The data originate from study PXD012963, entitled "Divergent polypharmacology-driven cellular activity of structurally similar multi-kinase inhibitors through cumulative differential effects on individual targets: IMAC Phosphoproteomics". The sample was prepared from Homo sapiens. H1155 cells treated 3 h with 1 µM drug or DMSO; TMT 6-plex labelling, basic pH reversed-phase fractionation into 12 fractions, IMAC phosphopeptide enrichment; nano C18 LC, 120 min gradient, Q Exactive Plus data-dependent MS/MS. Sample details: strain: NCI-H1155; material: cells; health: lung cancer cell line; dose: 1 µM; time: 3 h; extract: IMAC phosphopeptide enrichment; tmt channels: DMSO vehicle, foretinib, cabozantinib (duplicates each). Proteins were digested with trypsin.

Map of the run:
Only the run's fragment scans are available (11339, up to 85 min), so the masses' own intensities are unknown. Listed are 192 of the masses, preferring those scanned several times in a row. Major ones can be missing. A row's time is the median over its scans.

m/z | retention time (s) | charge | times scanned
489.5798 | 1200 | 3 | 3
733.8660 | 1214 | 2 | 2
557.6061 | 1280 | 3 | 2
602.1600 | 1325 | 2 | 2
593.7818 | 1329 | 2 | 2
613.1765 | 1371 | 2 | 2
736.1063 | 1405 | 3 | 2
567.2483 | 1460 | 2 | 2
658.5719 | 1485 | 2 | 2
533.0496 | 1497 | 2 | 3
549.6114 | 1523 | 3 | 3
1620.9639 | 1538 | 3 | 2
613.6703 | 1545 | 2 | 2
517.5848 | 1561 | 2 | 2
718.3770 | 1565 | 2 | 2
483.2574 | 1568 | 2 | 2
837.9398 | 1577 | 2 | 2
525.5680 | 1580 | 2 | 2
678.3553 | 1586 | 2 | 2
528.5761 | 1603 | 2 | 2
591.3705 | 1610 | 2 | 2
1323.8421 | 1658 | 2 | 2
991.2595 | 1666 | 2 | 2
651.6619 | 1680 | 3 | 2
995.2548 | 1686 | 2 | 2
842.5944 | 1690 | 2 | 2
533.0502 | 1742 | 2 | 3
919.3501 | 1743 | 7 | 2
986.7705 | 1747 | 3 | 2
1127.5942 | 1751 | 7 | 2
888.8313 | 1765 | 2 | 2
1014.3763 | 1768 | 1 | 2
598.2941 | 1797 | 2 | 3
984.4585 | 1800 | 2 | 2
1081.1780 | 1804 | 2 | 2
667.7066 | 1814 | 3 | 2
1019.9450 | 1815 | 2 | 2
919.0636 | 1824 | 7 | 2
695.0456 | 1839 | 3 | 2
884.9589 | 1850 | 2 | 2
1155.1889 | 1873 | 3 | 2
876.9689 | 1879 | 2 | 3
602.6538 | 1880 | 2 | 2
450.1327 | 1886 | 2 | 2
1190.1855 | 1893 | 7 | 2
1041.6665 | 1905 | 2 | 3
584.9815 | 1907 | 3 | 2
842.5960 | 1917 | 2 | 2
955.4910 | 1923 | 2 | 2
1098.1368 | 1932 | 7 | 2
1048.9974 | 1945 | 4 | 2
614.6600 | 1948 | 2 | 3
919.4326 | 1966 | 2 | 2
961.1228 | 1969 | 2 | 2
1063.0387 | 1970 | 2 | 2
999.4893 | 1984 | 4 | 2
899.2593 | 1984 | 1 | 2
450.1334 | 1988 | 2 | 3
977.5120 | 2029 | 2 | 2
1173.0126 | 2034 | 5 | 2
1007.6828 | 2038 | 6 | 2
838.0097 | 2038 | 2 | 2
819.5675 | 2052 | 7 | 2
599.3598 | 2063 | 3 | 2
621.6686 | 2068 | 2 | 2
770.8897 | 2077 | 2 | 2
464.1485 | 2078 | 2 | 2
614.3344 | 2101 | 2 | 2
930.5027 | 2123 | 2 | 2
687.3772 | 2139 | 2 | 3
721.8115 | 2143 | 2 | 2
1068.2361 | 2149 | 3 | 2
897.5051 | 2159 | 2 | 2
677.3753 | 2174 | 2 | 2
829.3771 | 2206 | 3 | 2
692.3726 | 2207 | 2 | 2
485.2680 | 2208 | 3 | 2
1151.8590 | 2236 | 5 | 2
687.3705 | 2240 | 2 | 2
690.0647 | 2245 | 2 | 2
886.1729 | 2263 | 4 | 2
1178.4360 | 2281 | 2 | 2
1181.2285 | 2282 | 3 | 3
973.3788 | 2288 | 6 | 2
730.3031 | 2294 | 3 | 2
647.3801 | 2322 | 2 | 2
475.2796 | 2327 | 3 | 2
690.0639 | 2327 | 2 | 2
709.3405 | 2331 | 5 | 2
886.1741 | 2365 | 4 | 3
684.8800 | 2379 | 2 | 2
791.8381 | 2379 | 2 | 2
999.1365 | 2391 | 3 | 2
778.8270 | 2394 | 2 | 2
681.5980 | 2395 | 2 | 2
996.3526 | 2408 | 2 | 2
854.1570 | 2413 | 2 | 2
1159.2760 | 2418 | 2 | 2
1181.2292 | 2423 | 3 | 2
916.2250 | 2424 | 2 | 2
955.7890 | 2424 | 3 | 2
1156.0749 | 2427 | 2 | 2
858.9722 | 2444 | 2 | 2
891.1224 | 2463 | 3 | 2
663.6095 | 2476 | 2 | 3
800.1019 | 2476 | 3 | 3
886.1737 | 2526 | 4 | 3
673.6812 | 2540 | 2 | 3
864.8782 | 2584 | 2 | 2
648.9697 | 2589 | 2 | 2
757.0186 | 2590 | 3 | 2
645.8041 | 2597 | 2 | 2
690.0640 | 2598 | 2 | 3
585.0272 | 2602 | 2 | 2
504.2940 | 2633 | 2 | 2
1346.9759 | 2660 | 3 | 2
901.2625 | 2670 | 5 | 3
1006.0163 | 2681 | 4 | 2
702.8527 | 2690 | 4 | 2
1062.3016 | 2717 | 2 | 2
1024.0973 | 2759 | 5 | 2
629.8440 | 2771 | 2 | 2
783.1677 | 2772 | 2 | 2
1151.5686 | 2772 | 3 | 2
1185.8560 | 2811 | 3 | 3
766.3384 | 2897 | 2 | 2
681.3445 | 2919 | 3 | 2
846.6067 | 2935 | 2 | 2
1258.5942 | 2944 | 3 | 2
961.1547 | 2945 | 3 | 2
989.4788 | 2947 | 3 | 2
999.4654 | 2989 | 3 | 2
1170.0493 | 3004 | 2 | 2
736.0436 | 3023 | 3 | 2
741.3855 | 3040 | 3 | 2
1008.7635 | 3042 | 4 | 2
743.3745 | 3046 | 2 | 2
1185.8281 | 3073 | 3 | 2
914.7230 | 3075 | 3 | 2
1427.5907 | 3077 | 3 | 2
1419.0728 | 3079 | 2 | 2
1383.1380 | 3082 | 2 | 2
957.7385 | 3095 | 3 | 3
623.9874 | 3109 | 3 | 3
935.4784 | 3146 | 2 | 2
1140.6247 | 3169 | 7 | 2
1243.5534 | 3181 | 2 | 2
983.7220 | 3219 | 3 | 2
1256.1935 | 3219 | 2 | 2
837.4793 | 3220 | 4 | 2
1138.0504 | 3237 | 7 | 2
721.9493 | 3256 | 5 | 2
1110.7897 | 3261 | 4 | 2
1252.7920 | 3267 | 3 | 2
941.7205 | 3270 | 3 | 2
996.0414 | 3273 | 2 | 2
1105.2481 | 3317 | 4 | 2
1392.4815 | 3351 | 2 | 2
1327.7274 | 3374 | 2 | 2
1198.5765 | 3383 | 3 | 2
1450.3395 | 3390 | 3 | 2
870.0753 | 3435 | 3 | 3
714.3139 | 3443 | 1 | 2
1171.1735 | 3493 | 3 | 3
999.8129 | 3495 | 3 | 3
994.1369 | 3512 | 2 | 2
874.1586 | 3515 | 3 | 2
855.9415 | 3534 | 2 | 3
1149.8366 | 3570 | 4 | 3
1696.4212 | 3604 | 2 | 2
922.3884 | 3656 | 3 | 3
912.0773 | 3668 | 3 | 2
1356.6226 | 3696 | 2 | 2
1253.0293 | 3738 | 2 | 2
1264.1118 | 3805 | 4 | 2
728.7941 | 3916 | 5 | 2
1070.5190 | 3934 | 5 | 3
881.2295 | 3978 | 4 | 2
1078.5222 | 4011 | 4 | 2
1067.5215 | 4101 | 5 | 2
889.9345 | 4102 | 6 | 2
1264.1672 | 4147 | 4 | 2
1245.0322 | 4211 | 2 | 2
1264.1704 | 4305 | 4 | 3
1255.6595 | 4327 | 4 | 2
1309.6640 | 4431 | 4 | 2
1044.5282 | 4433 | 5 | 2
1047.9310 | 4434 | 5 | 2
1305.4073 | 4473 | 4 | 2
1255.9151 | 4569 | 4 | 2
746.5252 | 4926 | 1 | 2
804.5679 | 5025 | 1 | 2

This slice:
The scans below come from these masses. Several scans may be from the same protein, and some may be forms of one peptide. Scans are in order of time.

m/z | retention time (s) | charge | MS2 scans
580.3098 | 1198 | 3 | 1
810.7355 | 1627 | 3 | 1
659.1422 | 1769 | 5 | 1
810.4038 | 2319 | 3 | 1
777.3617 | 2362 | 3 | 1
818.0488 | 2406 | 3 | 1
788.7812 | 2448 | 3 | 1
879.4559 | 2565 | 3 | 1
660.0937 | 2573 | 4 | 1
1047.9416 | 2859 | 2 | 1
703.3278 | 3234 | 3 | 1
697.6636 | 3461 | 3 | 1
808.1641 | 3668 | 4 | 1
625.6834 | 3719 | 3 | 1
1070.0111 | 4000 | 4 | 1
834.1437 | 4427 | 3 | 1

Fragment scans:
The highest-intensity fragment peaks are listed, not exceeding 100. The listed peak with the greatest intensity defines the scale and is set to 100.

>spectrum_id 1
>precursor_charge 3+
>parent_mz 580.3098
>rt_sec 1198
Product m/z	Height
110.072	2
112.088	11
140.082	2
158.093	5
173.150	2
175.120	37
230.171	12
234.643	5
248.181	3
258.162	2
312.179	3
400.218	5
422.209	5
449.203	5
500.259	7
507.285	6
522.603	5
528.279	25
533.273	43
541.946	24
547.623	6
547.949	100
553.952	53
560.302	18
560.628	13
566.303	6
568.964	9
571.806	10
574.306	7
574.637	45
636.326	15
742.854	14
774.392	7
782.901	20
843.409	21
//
Best hit: (tmt)-EREQQIEEHRR (confidence 95%)
Source protein: Drebrin (DBN1, Q16643)
Interpreted peaks: 574.64 [p-NH3+++] | 175.12 [y(1)] | 782.90 [b(10)++] | 636.33 [b(8)++] | 230.17 [tag ion] | 112.09 [Imm-R-NH3] | 571.81 [b(7)++] | 574.31 [p-H2O+++] | 774.39 [b(10)-NH3++] | 507.29 [b(6)++] | 158.09 [y(1)-NH3] | 234.64 [y(3)++] | 110.07 [Imm-H] | 258.16 [b(2)++]

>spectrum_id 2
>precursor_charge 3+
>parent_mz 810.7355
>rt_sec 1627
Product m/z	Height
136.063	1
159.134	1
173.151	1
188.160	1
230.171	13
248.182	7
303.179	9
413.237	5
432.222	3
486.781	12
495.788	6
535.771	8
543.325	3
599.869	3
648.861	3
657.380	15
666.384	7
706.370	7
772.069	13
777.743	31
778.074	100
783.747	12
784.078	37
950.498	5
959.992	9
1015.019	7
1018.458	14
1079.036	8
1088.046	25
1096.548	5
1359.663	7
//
Best hit: (tmt)-GGS(ph)SK(tmt)DLLDNQSQEEQR selected as M+1 (confidence 95%)
Source protein: Eukaryotic translation initiation factor 4 gamma 3 (EIF4G3, O43432)
Interpreted peaks: 778.07 [p-H3PO4+++ iso1] | 777.74 [p-H3PO4+++] | 657.38 [b(9)-H3PO4++] | 1018.46 [y(8)] | 230.17 [tag ion] | 486.78 [b(6)-H3PO4++] | 303.18 [y(2)] | 959.99 [y(14)++] | 535.77 [b(6)++] | 1015.02 [b(15)-H3PO4++] | 706.37 [b(9)++] | 1359.66 [y(11)] | 950.50 [b(14)-H3PO4++] | 413.24 [b(3)-H3PO4] | 648.86 [b(8)++] | 543.33 [b(7)-H3PO4++] | 432.22 [y(3)] | 599.87 [b(8)-H3PO4++]

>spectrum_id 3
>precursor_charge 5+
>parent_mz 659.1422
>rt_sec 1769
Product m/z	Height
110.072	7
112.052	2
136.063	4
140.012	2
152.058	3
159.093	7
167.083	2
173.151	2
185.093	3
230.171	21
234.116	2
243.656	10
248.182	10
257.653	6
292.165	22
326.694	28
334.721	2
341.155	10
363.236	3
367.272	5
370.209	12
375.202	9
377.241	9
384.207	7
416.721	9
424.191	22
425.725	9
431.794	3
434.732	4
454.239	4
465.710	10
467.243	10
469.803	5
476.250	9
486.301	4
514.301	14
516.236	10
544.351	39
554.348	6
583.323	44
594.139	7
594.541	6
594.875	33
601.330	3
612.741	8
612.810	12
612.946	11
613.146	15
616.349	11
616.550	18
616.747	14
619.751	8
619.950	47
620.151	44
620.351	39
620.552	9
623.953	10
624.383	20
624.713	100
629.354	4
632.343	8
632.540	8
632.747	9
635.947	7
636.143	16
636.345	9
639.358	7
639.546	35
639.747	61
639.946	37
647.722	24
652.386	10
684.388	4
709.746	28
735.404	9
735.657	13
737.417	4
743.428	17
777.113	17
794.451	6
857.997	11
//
Best hit: (tmt)-FHS(ph)PSTTWS(ph)PNK(tmt)DTPQEK(tmt)K(tmt) (confidence 75%); or (tmt)-FHS(ph)PSTT(ph)WSPNK(tmt)DTPQEK(tmt)K(tmt) (confidence 10%)
Source protein: Protein SCAF11 (SCAF11, Q99590)
Interpreted peaks, taking the likeliest candidate: 624.71 [y(10)+++] | 639.75 [p-H3PO4^5 iso1] | 583.32 [b(3)-H3PO4] | 544.35 [y(5)++] | 639.95 [p-H3PO4^5 iso2] | 639.55 [p-H3PO4^5] | 594.88 [y(6)++] | 292.17 [b(3)-H3PO4++] | 424.19 [b(5)-H2O++] | 230.17 [tag ion] | 514.30 [b(2)] | 341.16 [b(3)++] | 652.39 [y(7)++] | 377.24 [b(1)] | 110.07 [Imm-H] | 159.09 [Imm-W] | 384.21 [b(5)-H3PO4++] | 257.65 [b(2)++] | 554.35 [y(8)+++] | 367.27 [y(2)++] | 486.30 [a(2)] | 684.39 [internal PNK(tmt)D] | 434.73 [b(6)-H3PO4++] | 431.79 [y(3)++] | 363.24 [y(5)+++]

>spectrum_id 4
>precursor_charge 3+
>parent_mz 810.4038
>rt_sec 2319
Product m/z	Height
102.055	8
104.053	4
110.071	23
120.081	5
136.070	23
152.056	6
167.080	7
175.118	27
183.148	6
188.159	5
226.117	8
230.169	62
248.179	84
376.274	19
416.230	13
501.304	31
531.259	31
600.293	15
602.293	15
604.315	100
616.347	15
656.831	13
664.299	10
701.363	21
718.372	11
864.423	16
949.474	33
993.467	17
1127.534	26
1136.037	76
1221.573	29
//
Best hit: [+229.1629]-ADDAVYELDGK[+229.1629]ELC[+58.0055]SER (confidence 90%)
Source protein: Serine/arginine-rich splicing factor 5 (SRSF5, Q13243)
Interpreted peaks: 230.17 [tag ion] | 531.26 [b(3)] | 1221.57 [b(9)] | 175.12 [y(1)] | 701.36 [b(5)] | 993.47 [b(7)] | 864.42 [b(6)] | 602.29 [b(4)] | 416.23 [b(2)] | 102.06 [Imm-E]

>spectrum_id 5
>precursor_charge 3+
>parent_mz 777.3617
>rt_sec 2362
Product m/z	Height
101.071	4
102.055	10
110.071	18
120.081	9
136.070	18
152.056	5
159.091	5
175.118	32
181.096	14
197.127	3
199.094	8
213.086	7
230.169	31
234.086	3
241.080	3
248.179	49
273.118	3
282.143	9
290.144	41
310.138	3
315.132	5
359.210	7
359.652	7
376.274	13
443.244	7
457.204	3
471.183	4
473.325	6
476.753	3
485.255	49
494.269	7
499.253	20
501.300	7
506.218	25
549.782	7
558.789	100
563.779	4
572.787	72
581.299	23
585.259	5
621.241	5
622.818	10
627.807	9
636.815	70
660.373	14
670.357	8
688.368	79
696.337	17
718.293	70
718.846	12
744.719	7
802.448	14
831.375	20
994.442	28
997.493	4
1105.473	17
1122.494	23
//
Best hit: (tmt)-ELSEPM(ox)EFQYLPDTDDR (confidence 99%)
Source protein: Transcription factor p65 (RELA, Q04206)
Interpreted peaks: 688.37 [b(4)] | 718.29 [y(6)] | 290.14 [y(2)] | 175.12 [y(1)] | 230.17 [tag ion] | 994.44 [y(8)] | 506.22 [y(4)] | 1122.49 [y(9)] | 831.38 [y(7)] | 1105.47 [y(9)-NH3] | 660.37 [a(4)] | 102.06 [Imm-E] | 120.08 [Imm-F] | 670.36 [b(4)-H2O] | 359.21 [b(1)] | 359.65 [y(6)++] | 621.24 [y(5)] | 101.07 [Imm-Q] | 997.49 [b(7)-CH4SO] | 273.12 [y(2)-NH3]

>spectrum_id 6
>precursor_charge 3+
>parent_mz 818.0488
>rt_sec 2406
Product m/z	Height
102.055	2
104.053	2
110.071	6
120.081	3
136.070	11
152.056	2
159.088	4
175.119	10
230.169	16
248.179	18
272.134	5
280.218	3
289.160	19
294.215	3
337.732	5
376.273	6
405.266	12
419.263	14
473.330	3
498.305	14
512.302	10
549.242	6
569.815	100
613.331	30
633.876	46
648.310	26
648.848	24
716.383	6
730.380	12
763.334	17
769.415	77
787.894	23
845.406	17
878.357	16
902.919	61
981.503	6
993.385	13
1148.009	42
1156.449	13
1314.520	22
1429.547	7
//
Best hit: (tmt)-K(tmt)SYWDSAYDDDVMENR (confidence 99%)
Source protein: Sorting nexin-17 (SNX17, Q15036)
Interpreted peaks: 569.82 [b(5)++] | 902.92 [b(11)++] | 613.33 [b(6)++] | 648.31 [y(5)] | 648.85 [b(7)++] | 787.89 [b(9)++] | 1314.52 [y(11)] | 289.16 [y(2)] | 845.41 [b(10)++] | 763.33 [y(6)] | 878.36 [y(7)] | 230.17 [tag ion] | 419.26 [b(3)++] | 993.39 [y(8)] | 1156.45 [y(9)] | 730.38 [b(8)++] | 175.12 [y(1)] | 512.30 [b(4)++] | 1429.55 [y(12)] | 549.24 [y(4)] | 272.13 [y(2)-NH3] | 337.73 [b(2)++] | 159.09 [Imm-W] | 294.22 [b(1)++] | 102.06 [Imm-E] | 104.05 [Imm-M]

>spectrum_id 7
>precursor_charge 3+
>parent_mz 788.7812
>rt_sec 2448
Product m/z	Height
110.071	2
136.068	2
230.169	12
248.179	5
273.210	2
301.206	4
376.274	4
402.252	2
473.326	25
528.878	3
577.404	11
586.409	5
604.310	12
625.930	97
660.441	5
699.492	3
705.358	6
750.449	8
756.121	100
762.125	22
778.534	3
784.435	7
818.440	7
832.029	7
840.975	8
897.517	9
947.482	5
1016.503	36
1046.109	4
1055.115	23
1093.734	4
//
Best hit: (tmt)-ATSDTLES(ph)PPK(tmt)IIPK(tmt) (confidence 99%)
Source protein: Ubiquitin carboxyl-terminal hydrolase 1 (USP1, O94782)
Interpreted peaks: 756.12 [p-H3PO4+++] | 625.93 [y(7)++] | 1016.50 [b(8)-H3PO4] | 473.33 [y(2)] | 604.31 [b(4)] | 230.17 [tag ion] | 577.40 [y(6)++] | 897.52 [b(13)-H3PO4++] | 840.98 [b(12)-H3PO4++] | 784.44 [b(11)-H3PO4++] | 832.03 [y(11)-H3PO4++] | 818.44 [b(6)] | 705.36 [b(5)] | 660.44 [y(8)-H3PO4++] | 947.48 [b(7)] | 586.41 [y(3)] | 301.21 [b(1)] | 376.27 [y(1)] | 778.53 [internal PPK(tmt)II] | 699.49 [y(4)] | 528.88 [y(5)++] | 402.25 [b(2)] | 273.21 [a(1)]

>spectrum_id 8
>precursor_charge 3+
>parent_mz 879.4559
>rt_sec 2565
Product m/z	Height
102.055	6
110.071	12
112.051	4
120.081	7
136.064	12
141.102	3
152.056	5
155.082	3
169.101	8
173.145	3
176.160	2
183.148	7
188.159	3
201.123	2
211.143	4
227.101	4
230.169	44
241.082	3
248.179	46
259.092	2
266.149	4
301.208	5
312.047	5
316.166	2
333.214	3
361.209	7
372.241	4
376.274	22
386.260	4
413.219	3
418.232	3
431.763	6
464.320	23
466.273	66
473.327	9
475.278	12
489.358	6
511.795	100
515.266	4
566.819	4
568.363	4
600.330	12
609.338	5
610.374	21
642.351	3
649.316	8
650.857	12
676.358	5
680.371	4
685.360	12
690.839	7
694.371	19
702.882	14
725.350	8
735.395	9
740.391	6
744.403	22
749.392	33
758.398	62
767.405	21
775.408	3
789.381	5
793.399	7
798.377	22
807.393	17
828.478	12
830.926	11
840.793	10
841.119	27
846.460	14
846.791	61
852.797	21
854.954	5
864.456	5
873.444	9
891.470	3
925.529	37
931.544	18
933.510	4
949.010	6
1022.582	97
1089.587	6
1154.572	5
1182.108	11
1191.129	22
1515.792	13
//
Best hit: (tmt)-MGSK(tmt)S(ph)PGNTSQPPAFFSK(tmt) selected as M+1 (confidence 98%)
Source protein: Nuclear receptor corepressor 2 (NCOR2, Q9Y618)
Interpreted peaks: 511.80 [y(7)++] | 1022.58 [y(7)] | 466.27 [b(5)-H3PO4++] | 758.40 [b(11)-H3PO4++] | 846.79 [p-H3PO4+++ iso1] | 230.17 [tag ion] | 925.53 [y(6)] | 798.38 [b(11)-H2O++] | 376.27 [y(1)] | 610.37 [y(3)] | 694.37 [b(10)-H3PO4++] | 931.54 [b(5)-H3PO4] | 807.39 [b(11)++] | 846.46 [p-H3PO4+++] | 1515.79 [b(11)-H3PO4] | 650.86 [b(9)-H3PO4++] | 828.48 [y(5)] | 600.33 [b(8)-H3PO4++] | 873.44 [p-NH3+++] | 649.32 [b(8)++] | 361.21 [b(1)] | 690.84 [b(9)-H2O++] | 120.08 [Imm-F] | 431.76 [b(4)++] | 515.27 [b(5)++] | 566.82 [y(8)-H2O++] | 266.15 [internal PPA] | 155.08 [internal PG] | 333.21 [a(1)] | 418.23 [b(2)] | 413.22 [internal PPAF] | 316.17 [internal PAF]

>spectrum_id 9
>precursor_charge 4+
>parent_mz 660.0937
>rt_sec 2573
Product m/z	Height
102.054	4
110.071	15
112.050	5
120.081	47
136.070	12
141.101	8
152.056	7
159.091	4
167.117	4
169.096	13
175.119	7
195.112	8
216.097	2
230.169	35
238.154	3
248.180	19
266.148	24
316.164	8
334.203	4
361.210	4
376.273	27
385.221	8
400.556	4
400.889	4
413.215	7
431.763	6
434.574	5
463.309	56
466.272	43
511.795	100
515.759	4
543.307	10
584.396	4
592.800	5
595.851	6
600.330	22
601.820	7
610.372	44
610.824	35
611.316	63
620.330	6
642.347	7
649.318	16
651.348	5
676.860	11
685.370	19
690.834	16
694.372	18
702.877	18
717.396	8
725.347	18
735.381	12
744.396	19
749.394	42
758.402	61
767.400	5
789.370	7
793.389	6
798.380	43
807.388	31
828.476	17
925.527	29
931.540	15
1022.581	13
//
Best hit: (tmt)-MGSK(tmt)S(ph)PGNTSQPPAFFSK(tmt) selected as M+2 (confidence 98%)
Source protein: Nuclear receptor corepressor 2 (NCOR2, Q9Y618)
Interpreted peaks: 511.80 [y(7)++] | 758.40 [b(11)-H3PO4++] | 463.31 [y(2)] | 120.08 [Imm-F] | 610.37 [y(3)] | 466.27 [b(5)-H3PO4++] | 798.38 [b(11)-H2O++] | 610.82 [y(9)-NH3++] | 230.17 [tag ion] | 807.39 [b(11)++] | 925.53 [y(6)] | 376.27 [y(1)] | 266.15 [internal PPA] | 600.33 [b(8)-H3PO4++] | 694.37 [b(10)-H3PO4++] | 828.48 [y(5)] | 649.32 [b(8)++] | 690.83 [b(9)-H2O++] | 931.54 [b(5)-H3PO4] | 1022.58 [y(7)] | 169.10 [internal PA] | 543.31 [b(7)-H3PO4++] | 195.11 [internal PP] | 141.10 [internal PA-CO] | 316.16 [internal PAF] | 413.22 [internal PPAF] | 431.76 [b(4)++] | 167.12 [internal PP-CO] | 361.21 [b(1)] | 216.10 [internal NT]

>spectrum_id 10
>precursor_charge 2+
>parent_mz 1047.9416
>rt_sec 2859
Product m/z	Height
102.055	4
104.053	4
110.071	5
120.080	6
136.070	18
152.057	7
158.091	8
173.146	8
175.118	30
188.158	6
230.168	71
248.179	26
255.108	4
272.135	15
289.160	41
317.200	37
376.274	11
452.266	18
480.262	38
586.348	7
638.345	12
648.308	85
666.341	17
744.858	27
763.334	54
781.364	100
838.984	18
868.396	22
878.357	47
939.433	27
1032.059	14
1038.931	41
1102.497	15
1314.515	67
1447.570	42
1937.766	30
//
Relative to scan 6, this peptide measures about 357.26 Da lighter. The peaks in common include scan 6's y(1), y(2), y(5), y(6), y(7) and y(11).
Best hit: (tmt)-SYWDSAYDDDVMENR (confidence 99%)
Source protein: Sorting nexin-17 (SNX17, Q15036)
Interpreted peaks: 781.36 [b(4)] | 648.31 [y(5)] | 230.17 [tag ion] | 1314.52 [y(11)] | 763.33 [y(6)] | 878.36 [y(7)] | 1447.57 [b(10)] | 289.16 [y(2)] | 1038.93 [p-H2O++] | 480.26 [b(2)] | 317.20 [b(1)] | 175.12 [y(1)] | 939.43 [b(6)] | 868.40 [b(5)] | 452.27 [a(2)] | 666.34 [b(3)] | 272.14 [y(2)-NH3] | 1102.50 [b(7)] | 638.35 [a(3)] | 158.09 [y(1)-NH3] | 104.05 [Imm-M] | 102.06 [Imm-E]

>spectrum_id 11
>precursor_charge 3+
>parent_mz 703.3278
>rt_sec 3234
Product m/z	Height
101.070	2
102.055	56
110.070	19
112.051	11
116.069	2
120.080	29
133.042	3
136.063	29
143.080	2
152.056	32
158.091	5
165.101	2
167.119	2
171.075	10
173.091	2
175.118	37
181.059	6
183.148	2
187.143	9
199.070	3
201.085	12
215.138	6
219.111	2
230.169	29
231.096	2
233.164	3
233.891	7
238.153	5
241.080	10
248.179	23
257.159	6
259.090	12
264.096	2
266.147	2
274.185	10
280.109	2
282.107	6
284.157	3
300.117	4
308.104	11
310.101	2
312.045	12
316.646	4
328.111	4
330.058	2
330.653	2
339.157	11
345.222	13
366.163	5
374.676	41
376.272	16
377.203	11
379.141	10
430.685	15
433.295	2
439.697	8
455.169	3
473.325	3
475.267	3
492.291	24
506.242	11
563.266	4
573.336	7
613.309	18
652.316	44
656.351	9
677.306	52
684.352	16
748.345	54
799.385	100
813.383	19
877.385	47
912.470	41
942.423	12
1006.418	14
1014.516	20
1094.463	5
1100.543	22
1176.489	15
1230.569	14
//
Best hit: [+229.1629]-M[+15.9949]EGNAEESTLFC[+58.0055]FAVR selected as M+1 (confidence 90%)
Source protein: Clathrin heavy chain 1 (CLTC, Q00610)
Interpreted peaks: 102.06 [Imm-E] | 748.35 [b(5)] | 677.31 [b(4)] | 877.39 [b(6)] | 175.12 [y(1)] | 230.17 [tag ion] | 120.08 [Imm-F] | 492.29 [y(4)] | 813.38 [b(6)-CH4SO] | 613.31 [b(4)-CH4SO] | 1176.49 [b(9)-H2O] | 1006.42 [b(7)] | 1230.57 [y(10)] | 345.22 [y(3)] | 942.42 [b(7)-CH4SO] | 377.20 [b(1)] | 506.24 [b(2)] | 274.19 [y(2)] | 257.16 [y(2)-NH3] | 158.09 [y(1)-NH3] | 563.27 [b(3)] | 475.27 [y(4)-NH3]

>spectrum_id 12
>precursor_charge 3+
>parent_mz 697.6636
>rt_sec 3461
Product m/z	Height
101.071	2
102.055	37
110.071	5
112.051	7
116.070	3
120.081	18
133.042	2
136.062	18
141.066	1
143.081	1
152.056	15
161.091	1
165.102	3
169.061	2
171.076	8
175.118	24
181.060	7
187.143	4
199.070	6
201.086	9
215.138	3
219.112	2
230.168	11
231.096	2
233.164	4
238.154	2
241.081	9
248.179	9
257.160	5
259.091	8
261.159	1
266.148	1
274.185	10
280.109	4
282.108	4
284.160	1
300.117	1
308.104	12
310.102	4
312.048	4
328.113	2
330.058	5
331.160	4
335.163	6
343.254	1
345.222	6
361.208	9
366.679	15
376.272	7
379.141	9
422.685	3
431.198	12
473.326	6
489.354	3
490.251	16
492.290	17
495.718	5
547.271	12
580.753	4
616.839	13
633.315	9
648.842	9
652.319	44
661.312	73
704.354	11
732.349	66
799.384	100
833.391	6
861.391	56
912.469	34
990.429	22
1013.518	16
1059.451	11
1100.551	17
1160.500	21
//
Best hit: [+229.1629]-MEGNAEESTLFC[+58.0055]FAVR (confidence 90%)
Source protein: Clathrin heavy chain 1 (CLTC, Q00610)
Interpreted peaks: 661.31 [b(4)] | 732.35 [b(5)] | 861.39 [b(6)] | 102.06 [Imm-E] | 175.12 [y(1)] | 990.43 [b(7)] | 1160.50 [b(9)-H2O] | 120.08 [Imm-F] | 492.29 [y(4)] | 490.25 [b(2)] | 547.27 [b(3)] | 1059.45 [b(8)-H2O] | 230.17 [tag ion] | 704.35 [a(5)] | 274.19 [y(2)] | 361.21 [b(1)] | 633.32 [a(4)] | 345.22 [y(3)] | 833.39 [a(6)] | 257.16 [y(2)-NH3]

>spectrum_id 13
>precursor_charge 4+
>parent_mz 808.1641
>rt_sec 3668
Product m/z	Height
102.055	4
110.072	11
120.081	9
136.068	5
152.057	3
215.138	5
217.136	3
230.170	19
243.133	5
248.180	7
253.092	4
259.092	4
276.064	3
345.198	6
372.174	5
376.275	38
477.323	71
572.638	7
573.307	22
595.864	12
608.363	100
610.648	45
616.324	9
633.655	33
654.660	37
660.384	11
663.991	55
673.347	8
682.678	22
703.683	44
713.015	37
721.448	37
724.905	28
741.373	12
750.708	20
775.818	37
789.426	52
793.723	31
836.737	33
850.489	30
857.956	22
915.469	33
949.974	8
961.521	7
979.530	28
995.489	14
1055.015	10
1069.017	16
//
Best hit: [+229.1629]-DIDFLK[+229.1629]EEEHDC[+58.0055]FLEEIMTK[+229.1629] (confidence 90%)
Source protein: Inosine-5'-monophosphate dehydrogenase 2 (IMPDH2, P12268)
Interpreted peaks: 608.36 [y(3)] | 477.32 [y(2)] | 789.43 [b(9)++] | 610.65 [b(11)+++] | 376.28 [y(1)] | 721.45 [y(4)] | 915.47 [b(11)++] | 850.49 [y(5)] | 979.53 [y(6)] | 724.91 [b(8)++] | 573.31 [b(3)] | 857.96 [b(10)++] | 230.17 [tag ion] | 595.86 [b(6)++] | 660.38 [b(7)++] | 110.07 [Imm-H] | 120.08 [Imm-F] | 961.52 [y(6)-H2O] | 345.20 [b(1)] | 243.13 [internal LE] | 372.17 [internal LEE] | 215.14 [internal LE-CO] | 259.09 [internal EE] | 253.09 [internal HD] | 102.06 [Imm-E]

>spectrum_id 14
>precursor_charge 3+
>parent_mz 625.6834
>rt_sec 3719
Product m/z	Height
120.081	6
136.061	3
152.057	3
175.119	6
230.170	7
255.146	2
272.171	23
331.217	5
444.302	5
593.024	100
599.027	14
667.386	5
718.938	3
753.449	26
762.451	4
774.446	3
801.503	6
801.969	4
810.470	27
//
Best hit: (tmt)-TIFPLFMK(tmt)S(ph)PR (confidence 99%)
Source protein: Beta-catenin-like protein 1 (CTNNBL1, Q8WYA6)
Interpreted peaks: 593.02 [p-H3PO4+++] | 753.45 [b(9)-H3PO4++] | 272.17 [y(2)] | 230.17 [tag ion] | 120.08 [Imm-F] | 801.50 [b(5)] | 175.12 [y(1)] | 667.39 [y(9)-H3PO4++] | 444.30 [b(2)] | 331.22 [b(1)] | 801.97 [b(10)-H3PO4++] | 718.94 [b(8)++] | 255.15 [y(2)-NH3]

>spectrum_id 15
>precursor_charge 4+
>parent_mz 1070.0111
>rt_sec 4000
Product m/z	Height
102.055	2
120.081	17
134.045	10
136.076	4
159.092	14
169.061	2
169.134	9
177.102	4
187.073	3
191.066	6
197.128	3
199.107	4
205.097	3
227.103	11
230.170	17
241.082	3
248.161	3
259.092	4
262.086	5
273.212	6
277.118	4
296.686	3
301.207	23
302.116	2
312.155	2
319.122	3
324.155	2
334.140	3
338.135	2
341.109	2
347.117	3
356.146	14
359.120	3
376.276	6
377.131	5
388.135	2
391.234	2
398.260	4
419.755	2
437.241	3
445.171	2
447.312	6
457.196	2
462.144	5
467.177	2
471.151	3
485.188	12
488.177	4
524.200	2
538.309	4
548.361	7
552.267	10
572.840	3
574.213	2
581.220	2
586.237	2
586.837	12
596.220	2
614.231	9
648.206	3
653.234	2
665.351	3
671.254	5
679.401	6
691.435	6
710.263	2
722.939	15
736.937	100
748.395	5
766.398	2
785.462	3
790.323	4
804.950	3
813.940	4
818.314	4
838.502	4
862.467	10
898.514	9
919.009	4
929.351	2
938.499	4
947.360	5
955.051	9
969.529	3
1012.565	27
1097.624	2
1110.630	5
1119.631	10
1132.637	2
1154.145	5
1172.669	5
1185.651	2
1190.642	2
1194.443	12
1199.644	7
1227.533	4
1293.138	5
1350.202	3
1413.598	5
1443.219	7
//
Best hit: [+229.1629]-APPPVFYNK[+229.1629]PPEIDITC[+58.0055]WDADPVPEEEEGFEGGD selected as M+1 (confidence 90%)
Source protein: Drebrin (DBN1, Q16643)
Interpreted peaks: 736.94 [b(9)++] | 1012.57 [b(14)++] | 301.21 [b(1)] | 230.17 [tag ion] | 120.08 [Imm-F] | 159.09 [Imm-W] | 356.15 [internal PEE] | 1194.44 [y(11)] | 485.19 [internal PEEE] | 227.10 [internal PE] | 1119.63 [b(16)++] | 552.27 [internal PPEID] | 134.05 [y(1)] | 955.05 [b(13)++] | 169.13 [internal PV-CO] | 614.23 [internal PEEEE] | 898.51 [b(12)++] | 691.44 [b(5)] | 191.07 [y(2)] | 273.21 [a(1)] | 1110.63 [b(16)-H2O++] | 377.13 [y(4)] | 671.25 [internal PEEEEG] | 398.26 [b(2)] | 136.08 [Imm-Y] | 259.09 [internal EE] | 488.18 [internal WDAD] | 838.50 [b(6)] | 277.12 [internal FE] | 199.11 [internal PE-CO] | 177.10 [internal GF-CO] | 665.35 [internal PPEIDI] | 205.10 [internal GF] | 241.08 [internal EE-H2O] | 359.12 [y(4)-H2O] | 197.13 [internal PV] | 334.14 [internal EGF] | 187.07 [internal DA] | 785.46 [b(10)++] | 437.24 [internal PPEI] | 524.20 [y(5)] | 391.23 [internal PPPV] | 388.14 [internal EEE] | 302.12 [internal WD] | 324.16 [internal PPE] | 710.26 [y(7)] | 102.06 [Imm-E] | 338.14 [internal PEE-H2O] | 312.16 [internal DPV] | 581.22 [y(6)]

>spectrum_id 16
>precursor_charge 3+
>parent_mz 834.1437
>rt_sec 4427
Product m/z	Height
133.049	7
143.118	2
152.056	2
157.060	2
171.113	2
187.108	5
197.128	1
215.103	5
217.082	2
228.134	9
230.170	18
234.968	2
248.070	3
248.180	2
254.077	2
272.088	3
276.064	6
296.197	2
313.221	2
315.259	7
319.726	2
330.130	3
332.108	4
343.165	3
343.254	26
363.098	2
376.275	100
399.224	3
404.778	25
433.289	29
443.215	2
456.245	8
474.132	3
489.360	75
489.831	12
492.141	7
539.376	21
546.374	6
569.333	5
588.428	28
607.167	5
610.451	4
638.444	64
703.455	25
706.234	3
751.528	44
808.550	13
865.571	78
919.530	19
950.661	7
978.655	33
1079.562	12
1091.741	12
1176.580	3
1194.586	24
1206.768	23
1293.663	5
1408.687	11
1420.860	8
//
Best hit: [+229.1629]-LPVVIGGLLDVDC[+58.0055]SEDVIK[+229.1629] (confidence 90%)
Source protein: Clathrin heavy chain 1 (CLTC, Q00610)
Interpreted peaks: 376.28 [y(1)] | 865.57 [b(7)] | 489.36 [y(2)] | 638.44 [b(4)] | 751.53 [b(5)] | 978.66 [b(8)] | 588.43 [y(3)] | 343.25 [b(1)] | 703.46 [y(4)] | 1206.77 [b(10)] | 539.38 [b(3)] | 919.53 [y(6)] | 230.17 [tag ion] | 808.55 [b(6)] | 1091.74 [b(9)] | 228.13 [internal IGG] | 1420.86 [b(12)] | 950.66 [a(8)] | 315.26 [a(1)] | 215.10 [internal DV] | 187.11 [internal DV-CO] | 610.45 [a(4)] | 332.11 [internal SED] | 399.22 [internal GLLD] | 330.13 [internal DVD] | 296.20 [internal PVV] | 171.11 [internal IG] | 443.22 [internal LDVD] | 143.12 [internal IG-CO] | 217.08 [internal SE] | 197.13 [internal PV]

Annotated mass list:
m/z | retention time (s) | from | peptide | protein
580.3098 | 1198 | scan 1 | (tmt)-EREQQIEEHRR | DBN1
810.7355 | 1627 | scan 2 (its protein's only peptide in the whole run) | (tmt)-GGS(ph)SK(tmt)DLLDNQSQEEQR selected as M+1 | EIF4G3 (rests on one peptide)
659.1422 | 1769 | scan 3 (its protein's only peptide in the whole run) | (tmt)-FHS(ph)PSTTWS(ph)PNK(tmt)DTPQEK(tmt)K(tmt) (site uncertain) | SCAF11 (rests on one peptide)
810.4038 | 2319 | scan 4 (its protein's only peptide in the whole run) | [+229.1629]-ADDAVYELDGK[+229.1629]ELC[+58.0055]SER | SRSF5 (rests on one peptide)
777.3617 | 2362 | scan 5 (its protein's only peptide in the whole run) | (tmt)-ELSEPM(ox)EFQYLPDTDDR | RELA (rests on one peptide)
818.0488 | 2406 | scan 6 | (tmt)-K(tmt)SYWDSAYDDDVMENR | SNX17
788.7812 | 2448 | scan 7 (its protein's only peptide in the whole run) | (tmt)-ATSDTLES(ph)PPK(tmt)IIPK(tmt) | USP1 (rests on one peptide)
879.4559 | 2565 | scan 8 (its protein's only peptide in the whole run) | (tmt)-MGSK(tmt)S(ph)PGNTSQPPAFFSK(tmt) selected as M+1 | NCOR2 (rests on one peptide)
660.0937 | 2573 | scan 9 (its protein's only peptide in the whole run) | (tmt)-MGSK(tmt)S(ph)PGNTSQPPAFFSK(tmt) selected as M+2 | NCOR2 (rests on one peptide)
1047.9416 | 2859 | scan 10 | (tmt)-SYWDSAYDDDVMENR | SNX17
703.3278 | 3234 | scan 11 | [+229.1629]-M[+15.9949]EGNAEESTLFC[+58.0055]FAVR selected as M+1 | CLTC
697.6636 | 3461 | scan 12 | [+229.1629]-MEGNAEESTLFC[+58.0055]FAVR | CLTC
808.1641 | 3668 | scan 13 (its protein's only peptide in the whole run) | [+229.1629]-DIDFLK[+229.1629]EEEHDC[+58.0055]FLEEIMTK[+229.1629] | IMPDH2 (rests on one peptide)
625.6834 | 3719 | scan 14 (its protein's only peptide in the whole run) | (tmt)-TIFPLFMK(tmt)S(ph)PR | CTNNBL1 (rests on one peptide)
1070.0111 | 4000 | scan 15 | [+229.1629]-APPPVFYNK[+229.1629]PPEIDITC[+58.0055]WDADPVPEEEEGFEGGD selected as M+1 | DBN1
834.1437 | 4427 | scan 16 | [+229.1629]-LPVVIGGLLDVDC[+58.0055]SEDVIK[+229.1629] | CLTC

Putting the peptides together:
- Scans 1 and 15: 2 peptides of Drebrin (DBN1, Q16643). These scans cover residues 227-237 and 616-649 of its 649 residues.
- Scans 6 and 10: 2 peptides of Sorting nexin-17 (SNX17, Q15036). These scans cover residues 203-218 of its 470 residues.
- Scans 11, 12 and 16: 2 peptides of Clathrin heavy chain 1 (CLTC, Q00610). These scans cover residues 206-221 and 812-830 of its 1675 residues.